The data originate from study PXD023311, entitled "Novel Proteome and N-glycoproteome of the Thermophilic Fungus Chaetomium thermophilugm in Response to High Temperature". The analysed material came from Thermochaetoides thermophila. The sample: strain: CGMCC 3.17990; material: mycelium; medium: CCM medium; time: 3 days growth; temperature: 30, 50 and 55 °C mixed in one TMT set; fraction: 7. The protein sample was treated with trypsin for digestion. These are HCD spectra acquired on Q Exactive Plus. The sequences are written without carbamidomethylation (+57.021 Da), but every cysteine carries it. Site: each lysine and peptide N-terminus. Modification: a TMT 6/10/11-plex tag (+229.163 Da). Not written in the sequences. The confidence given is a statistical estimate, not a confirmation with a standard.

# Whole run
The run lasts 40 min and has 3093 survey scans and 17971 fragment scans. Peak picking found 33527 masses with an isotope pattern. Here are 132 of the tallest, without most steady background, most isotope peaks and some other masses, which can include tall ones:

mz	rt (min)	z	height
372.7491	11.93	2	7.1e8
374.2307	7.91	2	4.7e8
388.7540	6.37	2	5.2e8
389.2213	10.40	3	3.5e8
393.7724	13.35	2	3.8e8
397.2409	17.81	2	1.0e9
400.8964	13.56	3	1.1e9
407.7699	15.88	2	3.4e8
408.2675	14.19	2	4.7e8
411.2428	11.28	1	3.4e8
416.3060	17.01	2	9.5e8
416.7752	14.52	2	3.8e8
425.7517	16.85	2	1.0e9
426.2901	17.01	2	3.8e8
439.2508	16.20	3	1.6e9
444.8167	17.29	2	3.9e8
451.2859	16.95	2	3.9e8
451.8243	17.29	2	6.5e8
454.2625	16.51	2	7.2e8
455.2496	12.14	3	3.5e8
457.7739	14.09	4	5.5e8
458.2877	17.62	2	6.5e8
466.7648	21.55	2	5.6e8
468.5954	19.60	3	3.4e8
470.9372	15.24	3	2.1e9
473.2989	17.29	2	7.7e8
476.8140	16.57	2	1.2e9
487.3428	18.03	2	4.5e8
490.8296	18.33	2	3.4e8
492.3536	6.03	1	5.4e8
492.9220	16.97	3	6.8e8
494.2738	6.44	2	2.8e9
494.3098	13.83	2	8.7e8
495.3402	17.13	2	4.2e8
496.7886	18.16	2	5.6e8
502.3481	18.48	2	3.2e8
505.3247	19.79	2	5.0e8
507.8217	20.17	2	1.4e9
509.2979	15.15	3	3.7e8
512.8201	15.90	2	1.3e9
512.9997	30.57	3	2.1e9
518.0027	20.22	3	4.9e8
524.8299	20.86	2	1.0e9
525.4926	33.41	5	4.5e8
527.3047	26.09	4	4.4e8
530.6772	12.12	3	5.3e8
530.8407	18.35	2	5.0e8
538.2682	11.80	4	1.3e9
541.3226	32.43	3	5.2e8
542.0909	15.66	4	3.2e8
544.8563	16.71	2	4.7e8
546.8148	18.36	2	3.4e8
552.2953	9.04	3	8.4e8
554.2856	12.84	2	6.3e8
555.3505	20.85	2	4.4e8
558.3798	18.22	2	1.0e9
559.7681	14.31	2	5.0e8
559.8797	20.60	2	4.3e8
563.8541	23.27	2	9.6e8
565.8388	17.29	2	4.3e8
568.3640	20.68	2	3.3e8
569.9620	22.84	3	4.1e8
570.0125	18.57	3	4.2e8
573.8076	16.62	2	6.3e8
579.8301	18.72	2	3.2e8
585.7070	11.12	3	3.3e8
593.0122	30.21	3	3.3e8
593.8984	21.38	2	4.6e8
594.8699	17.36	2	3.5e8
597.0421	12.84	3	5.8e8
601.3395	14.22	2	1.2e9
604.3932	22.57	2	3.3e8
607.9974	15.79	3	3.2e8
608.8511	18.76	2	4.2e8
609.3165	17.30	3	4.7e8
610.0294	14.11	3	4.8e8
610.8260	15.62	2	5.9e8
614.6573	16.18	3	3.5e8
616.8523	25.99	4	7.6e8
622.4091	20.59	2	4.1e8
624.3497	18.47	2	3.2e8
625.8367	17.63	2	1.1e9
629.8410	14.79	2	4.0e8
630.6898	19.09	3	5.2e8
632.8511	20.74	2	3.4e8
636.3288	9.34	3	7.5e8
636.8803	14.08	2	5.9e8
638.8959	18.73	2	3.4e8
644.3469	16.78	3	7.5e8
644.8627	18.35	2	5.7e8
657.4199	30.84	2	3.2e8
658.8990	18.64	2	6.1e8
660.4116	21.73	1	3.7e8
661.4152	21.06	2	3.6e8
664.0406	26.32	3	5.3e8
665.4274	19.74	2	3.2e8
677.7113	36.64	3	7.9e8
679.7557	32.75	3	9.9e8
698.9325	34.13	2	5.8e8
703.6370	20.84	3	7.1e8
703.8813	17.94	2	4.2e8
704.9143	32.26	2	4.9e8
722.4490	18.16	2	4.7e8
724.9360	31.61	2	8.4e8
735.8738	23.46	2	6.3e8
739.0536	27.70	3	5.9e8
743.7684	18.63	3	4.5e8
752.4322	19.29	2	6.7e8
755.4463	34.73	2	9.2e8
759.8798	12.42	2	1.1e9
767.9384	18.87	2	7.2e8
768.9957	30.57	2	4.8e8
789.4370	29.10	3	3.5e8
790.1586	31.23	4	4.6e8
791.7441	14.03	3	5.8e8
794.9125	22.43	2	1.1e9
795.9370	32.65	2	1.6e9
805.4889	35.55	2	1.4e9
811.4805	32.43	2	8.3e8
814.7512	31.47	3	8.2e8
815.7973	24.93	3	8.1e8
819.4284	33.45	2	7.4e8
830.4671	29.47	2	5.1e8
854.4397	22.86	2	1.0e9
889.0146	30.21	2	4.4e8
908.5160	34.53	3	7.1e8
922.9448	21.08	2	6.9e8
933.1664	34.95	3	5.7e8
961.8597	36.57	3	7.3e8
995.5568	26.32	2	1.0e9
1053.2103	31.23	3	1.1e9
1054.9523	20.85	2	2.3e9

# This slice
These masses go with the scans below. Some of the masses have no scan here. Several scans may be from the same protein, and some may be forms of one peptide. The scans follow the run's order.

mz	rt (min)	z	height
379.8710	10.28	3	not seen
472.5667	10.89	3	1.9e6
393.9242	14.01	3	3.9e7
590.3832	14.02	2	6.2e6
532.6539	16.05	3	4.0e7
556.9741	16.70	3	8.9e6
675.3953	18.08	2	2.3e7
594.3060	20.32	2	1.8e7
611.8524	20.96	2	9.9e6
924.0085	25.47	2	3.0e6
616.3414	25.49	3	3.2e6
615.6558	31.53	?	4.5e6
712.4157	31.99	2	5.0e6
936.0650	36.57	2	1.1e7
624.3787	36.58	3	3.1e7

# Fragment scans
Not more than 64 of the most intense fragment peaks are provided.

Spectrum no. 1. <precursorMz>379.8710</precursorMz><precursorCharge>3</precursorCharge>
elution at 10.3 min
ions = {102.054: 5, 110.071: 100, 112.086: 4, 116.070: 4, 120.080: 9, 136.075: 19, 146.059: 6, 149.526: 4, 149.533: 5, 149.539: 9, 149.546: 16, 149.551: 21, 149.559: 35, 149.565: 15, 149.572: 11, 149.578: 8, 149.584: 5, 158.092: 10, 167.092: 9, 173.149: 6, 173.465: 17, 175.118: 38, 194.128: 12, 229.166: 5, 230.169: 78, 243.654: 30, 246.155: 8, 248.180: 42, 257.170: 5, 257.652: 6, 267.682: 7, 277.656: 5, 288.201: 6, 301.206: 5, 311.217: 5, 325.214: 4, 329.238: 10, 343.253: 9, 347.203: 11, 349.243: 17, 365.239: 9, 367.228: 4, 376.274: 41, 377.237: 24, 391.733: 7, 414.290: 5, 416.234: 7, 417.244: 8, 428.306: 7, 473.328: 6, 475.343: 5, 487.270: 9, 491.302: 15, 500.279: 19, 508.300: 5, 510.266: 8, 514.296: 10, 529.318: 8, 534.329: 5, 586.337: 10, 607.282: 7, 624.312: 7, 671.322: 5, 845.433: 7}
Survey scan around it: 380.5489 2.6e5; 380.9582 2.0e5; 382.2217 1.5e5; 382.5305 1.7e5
Leading candidate: FHNYTAR
Chance of being right: 0.99
Source protein: Putative DNA-binding protein (CTHT_0016790, G0S2C9, Chaetomium thermophilum)
Fragment ions: 110.071 = immonium H, 112.086 = immonium R-NH3, 120.080 = immonium F, 136.075 = immonium Y, 158.092 = y1-NH3+, 175.118 = y1+, 230.169 = intact tag, 246.155 = y2+, 257.652 = b2++, 347.203 = y3+, 349.243 = a1+, 377.237 = b1+, 510.266 = y4+, 514.296 = b2+, 607.282 = y5-NH3+, 624.312 = y5+

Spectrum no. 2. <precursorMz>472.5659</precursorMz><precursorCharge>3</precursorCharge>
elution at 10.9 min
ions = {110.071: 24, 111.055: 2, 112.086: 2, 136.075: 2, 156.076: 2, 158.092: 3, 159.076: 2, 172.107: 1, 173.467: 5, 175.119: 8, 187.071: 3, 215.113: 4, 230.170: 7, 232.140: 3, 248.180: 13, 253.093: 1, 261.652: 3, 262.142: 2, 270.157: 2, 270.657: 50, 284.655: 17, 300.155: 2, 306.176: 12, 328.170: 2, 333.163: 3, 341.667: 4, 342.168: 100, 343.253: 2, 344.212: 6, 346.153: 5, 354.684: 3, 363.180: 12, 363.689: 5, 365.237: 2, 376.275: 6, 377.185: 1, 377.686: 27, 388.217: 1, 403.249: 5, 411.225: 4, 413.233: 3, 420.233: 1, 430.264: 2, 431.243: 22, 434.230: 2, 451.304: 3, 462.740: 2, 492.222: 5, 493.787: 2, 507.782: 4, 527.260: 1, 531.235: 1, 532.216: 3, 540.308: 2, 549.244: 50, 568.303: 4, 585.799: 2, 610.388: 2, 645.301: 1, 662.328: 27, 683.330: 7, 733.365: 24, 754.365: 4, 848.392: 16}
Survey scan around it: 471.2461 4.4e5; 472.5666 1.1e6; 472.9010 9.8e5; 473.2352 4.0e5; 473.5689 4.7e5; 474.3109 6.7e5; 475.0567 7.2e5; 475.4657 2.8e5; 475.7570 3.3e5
Leading candidate: NSHDALGEMGR
Chance of being right: 0.99
Source protein: General alpha-glucoside permease (CTHT_0059690, G0SEU0, Chaetomium thermophilum)
Fragment ions: 110.071 = immonium H, 112.086 = immonium R-NH3, 158.092 = y1-NH3+, 159.076 = int DA-CO, 175.119 = y1+, 187.071 = int DA, 215.113 = y2-NH3+, 230.170 = intact tag, 232.140 = y2+, 253.093 = int HD, 284.655 = b3++, 300.155 = int DAL, 333.163 = b4-H2O++, 342.168 = b4++, 344.212 = b1+, 346.153 = y3-NH3+, 363.180 = y3+, 377.686 = b5++, 403.249 = a2+, 413.233 = b2-H2O+, 431.243 = b2+, 434.230 = b6++, 462.740 = b7++, 492.222 = y4+, 527.260 = b8++, 531.235 = y5-H2O+, 532.216 = y5-NH3+, 540.308 = a3+, 549.244 = y5+, 568.303 = b3+, 645.301 = y6-NH3+, 662.328 = y6+, 683.330 = b4+, 733.365 = y7+, 754.365 = b5+, 848.392 = y8+

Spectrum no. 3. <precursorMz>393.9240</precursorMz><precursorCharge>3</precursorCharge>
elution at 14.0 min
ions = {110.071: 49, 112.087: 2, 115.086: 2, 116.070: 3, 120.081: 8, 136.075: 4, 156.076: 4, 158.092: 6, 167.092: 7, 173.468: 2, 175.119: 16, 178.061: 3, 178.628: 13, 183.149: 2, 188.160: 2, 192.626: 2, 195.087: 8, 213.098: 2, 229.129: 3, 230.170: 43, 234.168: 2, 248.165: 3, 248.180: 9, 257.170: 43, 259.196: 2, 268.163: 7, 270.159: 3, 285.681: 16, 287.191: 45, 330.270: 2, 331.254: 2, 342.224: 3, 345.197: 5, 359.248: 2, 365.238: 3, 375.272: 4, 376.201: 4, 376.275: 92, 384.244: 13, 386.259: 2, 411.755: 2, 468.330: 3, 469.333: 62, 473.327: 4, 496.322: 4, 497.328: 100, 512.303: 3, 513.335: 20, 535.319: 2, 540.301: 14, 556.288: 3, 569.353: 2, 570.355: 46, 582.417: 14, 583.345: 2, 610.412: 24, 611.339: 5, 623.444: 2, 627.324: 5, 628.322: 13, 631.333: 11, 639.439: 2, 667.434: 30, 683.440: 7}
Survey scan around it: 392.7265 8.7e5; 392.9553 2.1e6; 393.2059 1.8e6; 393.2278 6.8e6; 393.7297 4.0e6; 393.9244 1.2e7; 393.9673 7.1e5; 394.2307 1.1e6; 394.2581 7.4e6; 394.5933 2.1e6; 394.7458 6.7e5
Leading candidate: GPLLGHK
Chance of being right: 0.99
Source protein: Elongation factor G, mitochondrial (MEF1, G0SBX5, Chaetomium thermophilum)
Fragment ions: 110.071 = immonium H, 167.092 = int GH-CO, 195.087 = int GH, 230.170 = intact tag, 257.170 = y2++, 259.196 = a1+, 285.681 = y3++, 287.191 = b1+, 342.224 = y4++, 359.248 = y1-NH3+, 376.275 = y1+, 384.244 = b2+, 469.333 = a3+, 497.328 = b3+, 513.335 = y2+, 570.355 = y3+, 582.417 = a4+, 610.412 = b4+, 639.439 = a5+, 667.434 = b5+, 683.440 = y4+

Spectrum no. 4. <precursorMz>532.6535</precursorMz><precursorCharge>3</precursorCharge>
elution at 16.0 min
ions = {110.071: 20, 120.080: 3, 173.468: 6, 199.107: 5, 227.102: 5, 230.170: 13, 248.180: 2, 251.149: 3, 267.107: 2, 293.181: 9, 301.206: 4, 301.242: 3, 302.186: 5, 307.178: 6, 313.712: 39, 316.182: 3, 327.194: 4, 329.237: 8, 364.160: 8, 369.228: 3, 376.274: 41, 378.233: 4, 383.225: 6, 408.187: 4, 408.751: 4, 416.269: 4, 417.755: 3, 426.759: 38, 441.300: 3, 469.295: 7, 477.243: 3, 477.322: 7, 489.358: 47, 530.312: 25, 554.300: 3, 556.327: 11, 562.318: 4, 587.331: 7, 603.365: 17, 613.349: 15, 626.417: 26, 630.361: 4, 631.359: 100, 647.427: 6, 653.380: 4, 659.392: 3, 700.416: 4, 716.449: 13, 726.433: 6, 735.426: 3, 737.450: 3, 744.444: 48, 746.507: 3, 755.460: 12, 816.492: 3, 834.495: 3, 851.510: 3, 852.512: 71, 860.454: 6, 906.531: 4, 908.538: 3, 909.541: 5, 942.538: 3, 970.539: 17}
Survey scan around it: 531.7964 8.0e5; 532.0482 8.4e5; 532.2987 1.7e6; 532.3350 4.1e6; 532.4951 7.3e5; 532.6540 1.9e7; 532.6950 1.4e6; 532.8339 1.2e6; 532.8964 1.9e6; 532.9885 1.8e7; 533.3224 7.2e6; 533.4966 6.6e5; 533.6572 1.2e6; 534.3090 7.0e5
Leading candidate: VSNTIPEHLK
Chance of being right: 0.99
Source protein: Elongation factor G, mitochondrial (MEF1, G0SBX5, Chaetomium thermophilum)
Fragment ions: 110.071 = immonium H, 199.107 = int PE-CO, 227.102 = int PE, 230.170 = intact tag, 251.149 = int HL, 267.107 = int EH, 301.242 = a1+, 313.712 = y3++, 329.237 = b1+, 364.160 = int PEH, 369.228 = y4-H2O++, 376.274 = y1+, 378.233 = y4++, 416.269 = b2+, 417.755 = y5-H2O++, 426.759 = y5++, 477.243 = int IPEH, 489.358 = y2+, 530.312 = b3+, 554.300 = b8++, 603.365 = a4+, 613.349 = b4-H2O+, 626.417 = y3+, 631.359 = b4+, 716.449 = a5+, 726.433 = b5-H2O+, 737.450 = y4-H2O+, 744.444 = b5+, 755.460 = y4+, 834.495 = y5-H2O+, 852.512 = y5+, 942.538 = a7+, 970.539 = b7+

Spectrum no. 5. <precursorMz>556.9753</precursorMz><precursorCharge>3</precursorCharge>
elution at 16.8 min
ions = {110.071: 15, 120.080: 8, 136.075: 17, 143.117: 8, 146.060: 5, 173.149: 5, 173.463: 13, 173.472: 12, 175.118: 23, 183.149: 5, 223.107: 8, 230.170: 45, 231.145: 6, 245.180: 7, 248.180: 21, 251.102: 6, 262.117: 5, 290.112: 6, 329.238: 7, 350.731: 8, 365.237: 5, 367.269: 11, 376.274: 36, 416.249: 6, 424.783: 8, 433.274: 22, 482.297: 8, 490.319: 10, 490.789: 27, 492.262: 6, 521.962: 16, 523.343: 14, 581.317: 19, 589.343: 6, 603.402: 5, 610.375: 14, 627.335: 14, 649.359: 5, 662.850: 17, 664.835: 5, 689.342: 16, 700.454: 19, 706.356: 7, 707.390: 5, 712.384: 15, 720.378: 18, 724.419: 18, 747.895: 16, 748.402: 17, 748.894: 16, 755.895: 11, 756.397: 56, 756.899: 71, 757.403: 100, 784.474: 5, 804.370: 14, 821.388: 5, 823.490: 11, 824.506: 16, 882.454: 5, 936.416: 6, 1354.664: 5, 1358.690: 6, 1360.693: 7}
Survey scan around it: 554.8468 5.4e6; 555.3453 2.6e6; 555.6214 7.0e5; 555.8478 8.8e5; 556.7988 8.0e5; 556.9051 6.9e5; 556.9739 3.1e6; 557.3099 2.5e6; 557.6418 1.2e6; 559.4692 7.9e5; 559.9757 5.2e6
Leading candidate: WSADDKYVAR
Chance of being right: 0.99
Source protein: Eukaryotic translation initiation factor 3 subunit B (PRT1, G0RXS6, Chaetomium thermophilum)
Fragment ions: 136.075 = immonium Y, 175.118 = y1+, 230.170 = intact tag, 416.249 = b1+, 433.274 = y5++, 490.789 = y6++, 581.317 = b6++, 627.335 = y9++, 662.850 = b7++, 689.342 = b4+, 712.384 = b8++, 747.895 = b9++, 748.402 = b9++ iso1, 804.370 = b5+

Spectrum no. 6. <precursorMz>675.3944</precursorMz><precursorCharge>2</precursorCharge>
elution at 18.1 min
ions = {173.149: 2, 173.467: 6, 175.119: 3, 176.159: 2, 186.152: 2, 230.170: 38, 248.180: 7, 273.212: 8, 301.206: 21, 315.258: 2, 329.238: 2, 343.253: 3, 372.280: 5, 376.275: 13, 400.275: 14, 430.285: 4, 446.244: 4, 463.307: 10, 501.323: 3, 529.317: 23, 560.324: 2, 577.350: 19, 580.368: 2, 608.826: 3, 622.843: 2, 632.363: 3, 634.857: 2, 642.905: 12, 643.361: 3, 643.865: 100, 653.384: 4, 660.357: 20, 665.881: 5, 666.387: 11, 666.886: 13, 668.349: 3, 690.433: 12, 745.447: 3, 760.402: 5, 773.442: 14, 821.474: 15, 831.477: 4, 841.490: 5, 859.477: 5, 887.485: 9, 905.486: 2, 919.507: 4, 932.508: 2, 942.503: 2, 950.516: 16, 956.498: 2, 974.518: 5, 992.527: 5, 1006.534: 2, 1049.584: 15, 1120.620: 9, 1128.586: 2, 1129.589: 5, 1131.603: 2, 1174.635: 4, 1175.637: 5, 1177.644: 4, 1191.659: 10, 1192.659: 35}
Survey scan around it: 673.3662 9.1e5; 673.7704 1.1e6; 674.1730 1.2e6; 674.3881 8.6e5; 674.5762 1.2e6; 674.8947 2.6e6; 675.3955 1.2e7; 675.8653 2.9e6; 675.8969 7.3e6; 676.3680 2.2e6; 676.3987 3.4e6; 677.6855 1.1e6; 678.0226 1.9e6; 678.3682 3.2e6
Leading candidate: AVEMINSK
Chance of being right: 0.99
Source protein: Elongation factor G, mitochondrial (MEF1, G0SBX5, Chaetomium thermophilum)
Fragment ions: 230.170 = intact tag, 273.212 = a1+, 301.206 = b1+, 372.280 = a2+, 376.275 = y1+, 400.275 = b2+, 463.307 = y2+, 501.323 = a3+, 529.317 = b3+, 560.324 = y3-NH3+, 577.350 = y3+, 632.363 = a4+, 660.357 = b4+, 666.387 = parent-H2O++, 666.886 = parent-NH3++, 690.433 = y4+, 745.447 = a5+, 773.442 = b5+, 821.474 = y5+, 887.485 = b6+, 932.508 = y6-H2O+, 950.516 = y6+, 956.498 = b7-H2O+, 974.518 = b7+, 1049.584 = y7+

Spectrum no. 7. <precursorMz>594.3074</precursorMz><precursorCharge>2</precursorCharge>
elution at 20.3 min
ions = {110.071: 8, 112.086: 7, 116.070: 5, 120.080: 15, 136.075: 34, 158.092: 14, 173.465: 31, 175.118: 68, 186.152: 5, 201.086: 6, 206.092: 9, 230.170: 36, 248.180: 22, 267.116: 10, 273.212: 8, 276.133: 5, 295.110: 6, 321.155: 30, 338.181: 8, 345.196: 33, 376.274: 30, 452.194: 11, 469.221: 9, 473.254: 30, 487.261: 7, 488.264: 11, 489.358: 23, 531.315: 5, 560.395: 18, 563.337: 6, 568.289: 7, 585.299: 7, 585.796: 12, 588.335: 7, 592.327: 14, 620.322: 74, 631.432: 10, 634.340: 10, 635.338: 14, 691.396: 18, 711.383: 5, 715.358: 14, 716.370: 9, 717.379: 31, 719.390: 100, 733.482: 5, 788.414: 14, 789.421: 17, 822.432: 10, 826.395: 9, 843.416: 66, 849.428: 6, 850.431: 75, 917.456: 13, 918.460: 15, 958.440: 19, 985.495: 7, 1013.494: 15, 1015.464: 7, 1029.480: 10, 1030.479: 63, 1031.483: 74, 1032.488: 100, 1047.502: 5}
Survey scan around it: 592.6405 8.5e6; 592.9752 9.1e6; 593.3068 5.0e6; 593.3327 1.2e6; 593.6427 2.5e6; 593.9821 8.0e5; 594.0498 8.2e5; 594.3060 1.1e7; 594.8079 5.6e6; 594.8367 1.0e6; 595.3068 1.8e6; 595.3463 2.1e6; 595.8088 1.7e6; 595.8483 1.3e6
Leading candidate: DQFVMYR
Chance of being right: 0.99
Source protein: Eukaryotic translation initiation factor 3 subunit B (PRT1, G0RXS6, Chaetomium thermophilum)
Fragment ions: 112.086 = immonium R-NH3, 120.080 = immonium F, 136.075 = immonium Y, 158.092 = y1-NH3+, 175.118 = y1+, 230.170 = intact tag, 267.116 = int MY-CO, 276.133 = y4-NH3++, 295.110 = int MY, 321.155 = y2-NH3+, 338.181 = y2+, 345.196 = b1+, 452.194 = y3-NH3+, 469.221 = y3+, 473.254 = b2+, 568.289 = y4+, 585.299 = parent-H2O++, 585.796 = parent-NH3++, 592.327 = a3+, 620.322 = b3+, 691.396 = a4+, 715.358 = y5+, 719.390 = b4+, 822.432 = a5+, 826.395 = y6-NH3+, 843.416 = y6+, 850.431 = b5+, 985.495 = a6+, 1013.494 = b6+
Probably co-isolated: VMAGEAEETAAIK/3 at m/z 593.33, with 376.274 = y1+, 489.358 = y2+, 531.315 = b3+, 560.395 = y3+, 588.335 = b4+, 631.432 = y4+, 717.379 = b5+, 788.414 = b6+, 917.456 = b7+

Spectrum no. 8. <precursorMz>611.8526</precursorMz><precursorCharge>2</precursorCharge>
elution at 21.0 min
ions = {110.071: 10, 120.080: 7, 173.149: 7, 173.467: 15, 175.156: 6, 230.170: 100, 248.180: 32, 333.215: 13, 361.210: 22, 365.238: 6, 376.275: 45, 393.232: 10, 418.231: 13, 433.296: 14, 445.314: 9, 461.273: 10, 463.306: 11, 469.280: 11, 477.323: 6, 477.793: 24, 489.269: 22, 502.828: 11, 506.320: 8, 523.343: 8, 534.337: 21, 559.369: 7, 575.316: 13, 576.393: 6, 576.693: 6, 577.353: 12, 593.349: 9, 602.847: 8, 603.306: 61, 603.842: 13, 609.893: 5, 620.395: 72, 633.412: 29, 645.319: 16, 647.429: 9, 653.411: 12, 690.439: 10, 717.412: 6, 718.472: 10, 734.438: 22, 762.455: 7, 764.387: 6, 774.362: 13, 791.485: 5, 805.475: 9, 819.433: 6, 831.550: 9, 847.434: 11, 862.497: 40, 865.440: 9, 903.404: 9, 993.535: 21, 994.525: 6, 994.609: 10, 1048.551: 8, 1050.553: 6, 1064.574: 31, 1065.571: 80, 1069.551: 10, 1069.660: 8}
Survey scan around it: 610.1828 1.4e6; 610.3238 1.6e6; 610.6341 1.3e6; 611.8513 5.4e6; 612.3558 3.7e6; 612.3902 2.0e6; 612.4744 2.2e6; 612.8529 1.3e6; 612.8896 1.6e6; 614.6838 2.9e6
Leading candidate: MGANPFK
Chance of being right: 0.99
Source protein: Elongation factor G, mitochondrial (MEF1, G0SBX5, Chaetomium thermophilum)
Fragment ions: 120.080 = immonium F, 230.170 = intact tag, 333.215 = a1+, 361.210 = b1+, 376.275 = y1+, 418.231 = b2+, 461.273 = a3+, 489.269 = b3+, 506.320 = y2-NH3+, 523.343 = y2+, 575.316 = a4+, 602.847 = parent-H2O++, 603.306 = b4+, 620.395 = y3+, 717.412 = y4-NH3+, 734.438 = y4+, 805.475 = y5+, 819.433 = a6+, 847.434 = b6+, 862.497 = y6+

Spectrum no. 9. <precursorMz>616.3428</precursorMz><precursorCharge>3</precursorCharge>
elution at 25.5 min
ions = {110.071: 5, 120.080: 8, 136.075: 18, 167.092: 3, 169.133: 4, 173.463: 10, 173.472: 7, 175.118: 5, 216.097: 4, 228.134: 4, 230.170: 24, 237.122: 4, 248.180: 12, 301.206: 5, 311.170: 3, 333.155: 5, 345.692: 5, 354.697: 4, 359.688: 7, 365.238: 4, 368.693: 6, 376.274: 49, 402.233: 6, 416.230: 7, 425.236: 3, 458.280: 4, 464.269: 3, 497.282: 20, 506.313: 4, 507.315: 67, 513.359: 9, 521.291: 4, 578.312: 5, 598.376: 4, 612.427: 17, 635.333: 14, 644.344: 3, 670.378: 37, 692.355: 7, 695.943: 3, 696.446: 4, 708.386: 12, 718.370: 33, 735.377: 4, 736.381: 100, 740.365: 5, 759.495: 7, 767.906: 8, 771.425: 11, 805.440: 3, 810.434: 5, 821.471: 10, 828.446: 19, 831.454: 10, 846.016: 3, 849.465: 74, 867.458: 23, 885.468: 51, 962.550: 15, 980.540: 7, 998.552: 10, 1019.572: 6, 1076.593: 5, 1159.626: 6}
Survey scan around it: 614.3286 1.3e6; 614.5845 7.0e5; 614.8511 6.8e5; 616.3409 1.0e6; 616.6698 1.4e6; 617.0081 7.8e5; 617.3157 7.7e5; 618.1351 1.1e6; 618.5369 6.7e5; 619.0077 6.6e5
Leading candidate: AYGGGTILGGTYMK
Chance of being right: 0.99
Source protein: D-amino-acid oxidase-like protein (CTHT_0037050, G0S7P3, Chaetomium thermophilum)
Fragment ions: 136.075 = immonium Y, 216.097 = int GGT, 228.134 = int LGG, 230.170 = intact tag, 301.206 = b1+, 376.274 = y1+, 464.269 = b2+, 507.315 = y2+, 521.291 = b3+, 578.312 = b4+, 635.333 = b5+, 670.378 = y3+, 708.386 = a6+, 718.370 = b6-H2O+, 736.381 = b6+, 771.425 = y4+, 810.434 = y5-H2O+, 821.471 = a7+, 828.446 = y5+, 831.454 = b7-H2O+, 849.465 = b7+, 867.458 = y6-H2O+, 885.468 = y6+, 962.550 = b8+, 980.540 = y7-H2O+, 998.552 = y7+, 1019.572 = b9+, 1076.593 = b10+, 1159.626 = b11-H2O+

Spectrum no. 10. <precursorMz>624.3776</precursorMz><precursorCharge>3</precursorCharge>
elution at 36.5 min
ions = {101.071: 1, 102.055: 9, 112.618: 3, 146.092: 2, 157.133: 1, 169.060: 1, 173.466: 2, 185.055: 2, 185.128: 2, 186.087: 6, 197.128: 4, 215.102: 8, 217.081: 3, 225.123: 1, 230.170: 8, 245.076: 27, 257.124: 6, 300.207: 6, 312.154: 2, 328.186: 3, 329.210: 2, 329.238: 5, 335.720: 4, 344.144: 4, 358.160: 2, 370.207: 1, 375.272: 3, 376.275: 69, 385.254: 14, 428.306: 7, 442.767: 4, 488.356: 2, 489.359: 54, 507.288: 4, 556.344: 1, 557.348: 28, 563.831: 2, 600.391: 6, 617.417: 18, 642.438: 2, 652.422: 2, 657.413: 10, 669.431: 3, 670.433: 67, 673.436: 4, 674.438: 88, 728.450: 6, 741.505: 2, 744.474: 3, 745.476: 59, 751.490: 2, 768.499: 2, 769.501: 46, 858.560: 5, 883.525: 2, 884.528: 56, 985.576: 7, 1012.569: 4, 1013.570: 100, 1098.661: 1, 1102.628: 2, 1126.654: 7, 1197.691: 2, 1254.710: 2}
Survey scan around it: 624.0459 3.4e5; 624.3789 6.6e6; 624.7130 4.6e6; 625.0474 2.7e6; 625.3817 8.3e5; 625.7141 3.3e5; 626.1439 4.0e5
Leading candidate: VVELVDEIAGQLK
Chance of being right: 0.99
Source protein: D-amino-acid oxidase-like protein (CTHT_0037050, G0S7P3, Chaetomium thermophilum)
Fragment ions: 101.071 = immonium Q, 102.055 = immonium E, 157.133 = int IA-CO, 185.128 = int IA, 186.087 = int GQ, 215.102 = int VD, 217.081 = int DE-CO, 230.170 = intact tag, 245.076 = int DE, 257.124 = int AGQ, 328.186 = int LVD, 329.210 = y4-NH3++, 329.238 = b1+, 344.144 = int VDE, 358.160 = int DEI, 370.207 = int IAGQ, 376.275 = y1+, 428.306 = b2+, 489.359 = y2+, 557.348 = b3+, 600.391 = y3-NH3+, 617.417 = y3+, 642.438 = a4+, 652.422 = b4-H2O+, 657.413 = y4-NH3+, 670.433 = b4+, 674.438 = y4+, 728.450 = y5-NH3+, 741.505 = a5+, 745.476 = y5+, 751.490 = b5-H2O+, 769.501 = b5+, 858.560 = y6+, 884.528 = b6+, 985.576 = a7+, 1013.570 = b7+, 1098.661 = a8+, 1102.628 = y8+, 1126.654 = b8+, 1197.691 = b9+, 1254.710 = b10+

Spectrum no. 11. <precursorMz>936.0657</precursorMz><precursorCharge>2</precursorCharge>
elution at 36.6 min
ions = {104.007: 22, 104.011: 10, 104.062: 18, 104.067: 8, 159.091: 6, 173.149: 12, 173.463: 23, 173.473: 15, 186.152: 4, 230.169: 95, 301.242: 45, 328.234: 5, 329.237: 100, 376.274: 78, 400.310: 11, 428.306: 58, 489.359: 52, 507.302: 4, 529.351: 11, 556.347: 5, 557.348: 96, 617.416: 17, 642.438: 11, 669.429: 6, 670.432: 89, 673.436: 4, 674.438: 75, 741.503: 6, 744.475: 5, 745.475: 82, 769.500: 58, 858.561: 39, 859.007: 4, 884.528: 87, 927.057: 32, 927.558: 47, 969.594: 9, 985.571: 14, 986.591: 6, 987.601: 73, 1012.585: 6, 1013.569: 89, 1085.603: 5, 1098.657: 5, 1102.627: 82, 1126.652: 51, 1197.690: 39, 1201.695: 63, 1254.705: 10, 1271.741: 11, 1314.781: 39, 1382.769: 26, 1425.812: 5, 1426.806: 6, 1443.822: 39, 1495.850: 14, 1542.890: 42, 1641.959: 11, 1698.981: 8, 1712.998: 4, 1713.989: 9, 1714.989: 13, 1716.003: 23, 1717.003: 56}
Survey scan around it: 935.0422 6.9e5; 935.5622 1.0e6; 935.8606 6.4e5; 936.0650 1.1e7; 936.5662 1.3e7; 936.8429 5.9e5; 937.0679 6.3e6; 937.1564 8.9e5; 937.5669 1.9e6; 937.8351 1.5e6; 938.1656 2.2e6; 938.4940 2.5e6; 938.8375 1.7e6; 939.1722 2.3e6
Same neutral mass as scan 10, in a different charge state and at about the same time. Recurring here: that scan's b10+, y1+, y2+, y3+, y4+, y5+, y6+ and y8+.
Leading candidate: VVELVDEIAGQLK
Chance of being right: 0.99
Source protein: D-amino-acid oxidase-like protein (CTHT_0037050, G0S7P3, Chaetomium thermophilum)
Fragment ions: 230.169 = intact tag, 301.242 = a1+, 329.237 = b1+, 376.274 = y1+, 400.310 = a2+, 428.306 = b2+, 489.359 = y2+, 529.351 = a3+, 557.348 = b3+, 617.416 = y3+, 642.438 = a4+, 670.432 = b4+, 674.438 = y4+, 741.503 = a5+, 745.475 = y5+, 769.500 = b5+, 858.561 = y6+, 884.528 = b6+, 927.057 = parent-H2O++, 927.558 = parent-NH3++, 969.594 = y7-H2O+, 985.571 = a7+, 987.601 = y7+, 1013.569 = b7+, 1085.603 = y8-NH3+, 1098.657 = a8+, 1102.627 = y8+, 1126.652 = b8+, 1197.690 = b9+, 1201.695 = y9+, 1254.705 = b10+, 1314.781 = y10+, 1382.769 = b11+, 1425.812 = y11-H2O+, 1426.806 = y11-NH3+, 1443.822 = y11+, 1495.850 = b12+, 1542.890 = y12+

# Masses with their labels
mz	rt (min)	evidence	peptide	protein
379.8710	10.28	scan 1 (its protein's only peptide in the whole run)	FHNYTAR	Putative DNA-binding protein (G0S2C9) (rests on one peptide)
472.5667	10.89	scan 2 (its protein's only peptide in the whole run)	NSHDALGEMGR	General alpha-glucoside permease (G0SEU0) (rests on one peptide)
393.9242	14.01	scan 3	GPLLGHK	MEF1
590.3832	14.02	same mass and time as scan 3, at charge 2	GPLLGHK	MEF1
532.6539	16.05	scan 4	VSNTIPEHLK	MEF1
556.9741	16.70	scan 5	WSADDKYVAR	PRT1
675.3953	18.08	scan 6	AVEMINSK	MEF1
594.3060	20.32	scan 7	DQFVMYR	PRT1
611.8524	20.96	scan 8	MGANPFK	MEF1
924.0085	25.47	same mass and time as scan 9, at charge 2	AYGGGTILGGTYMK	D-amino-acid oxidase-like protein (G0S7P3)
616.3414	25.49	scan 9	AYGGGTILGGTYMK	D-amino-acid oxidase-like protein (G0S7P3)
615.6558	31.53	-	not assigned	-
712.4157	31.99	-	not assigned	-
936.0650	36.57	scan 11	VVELVDEIAGQLK	D-amino-acid oxidase-like protein (G0S7P3)
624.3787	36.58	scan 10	VVELVDEIAGQLK	D-amino-acid oxidase-like protein (G0S7P3)

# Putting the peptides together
- Scans 3, 4, 6 and 8: 4 peptides of Elongation factor G, mitochondrial (MEF1, G0SBX5, Chaetomium thermophilum). These scans cover residues 734-748, 790-799 and 1145-1151 of its 1292 residues.
- Scans 5 and 7: 2 peptides of Eukaryotic translation initiation factor 3 subunit B (PRT1, G0RXS6, Chaetomium thermophilum). These scans cover residues 169-175 and 319-328 of its 746 residues.
- Scans 9, 10 and 11: 2 peptides of D-amino-acid oxidase-like protein (CTHT_0037050, G0S7P3, Chaetomium thermophilum). These scans cover residues 246-259 and 344-356 of its 361 residues.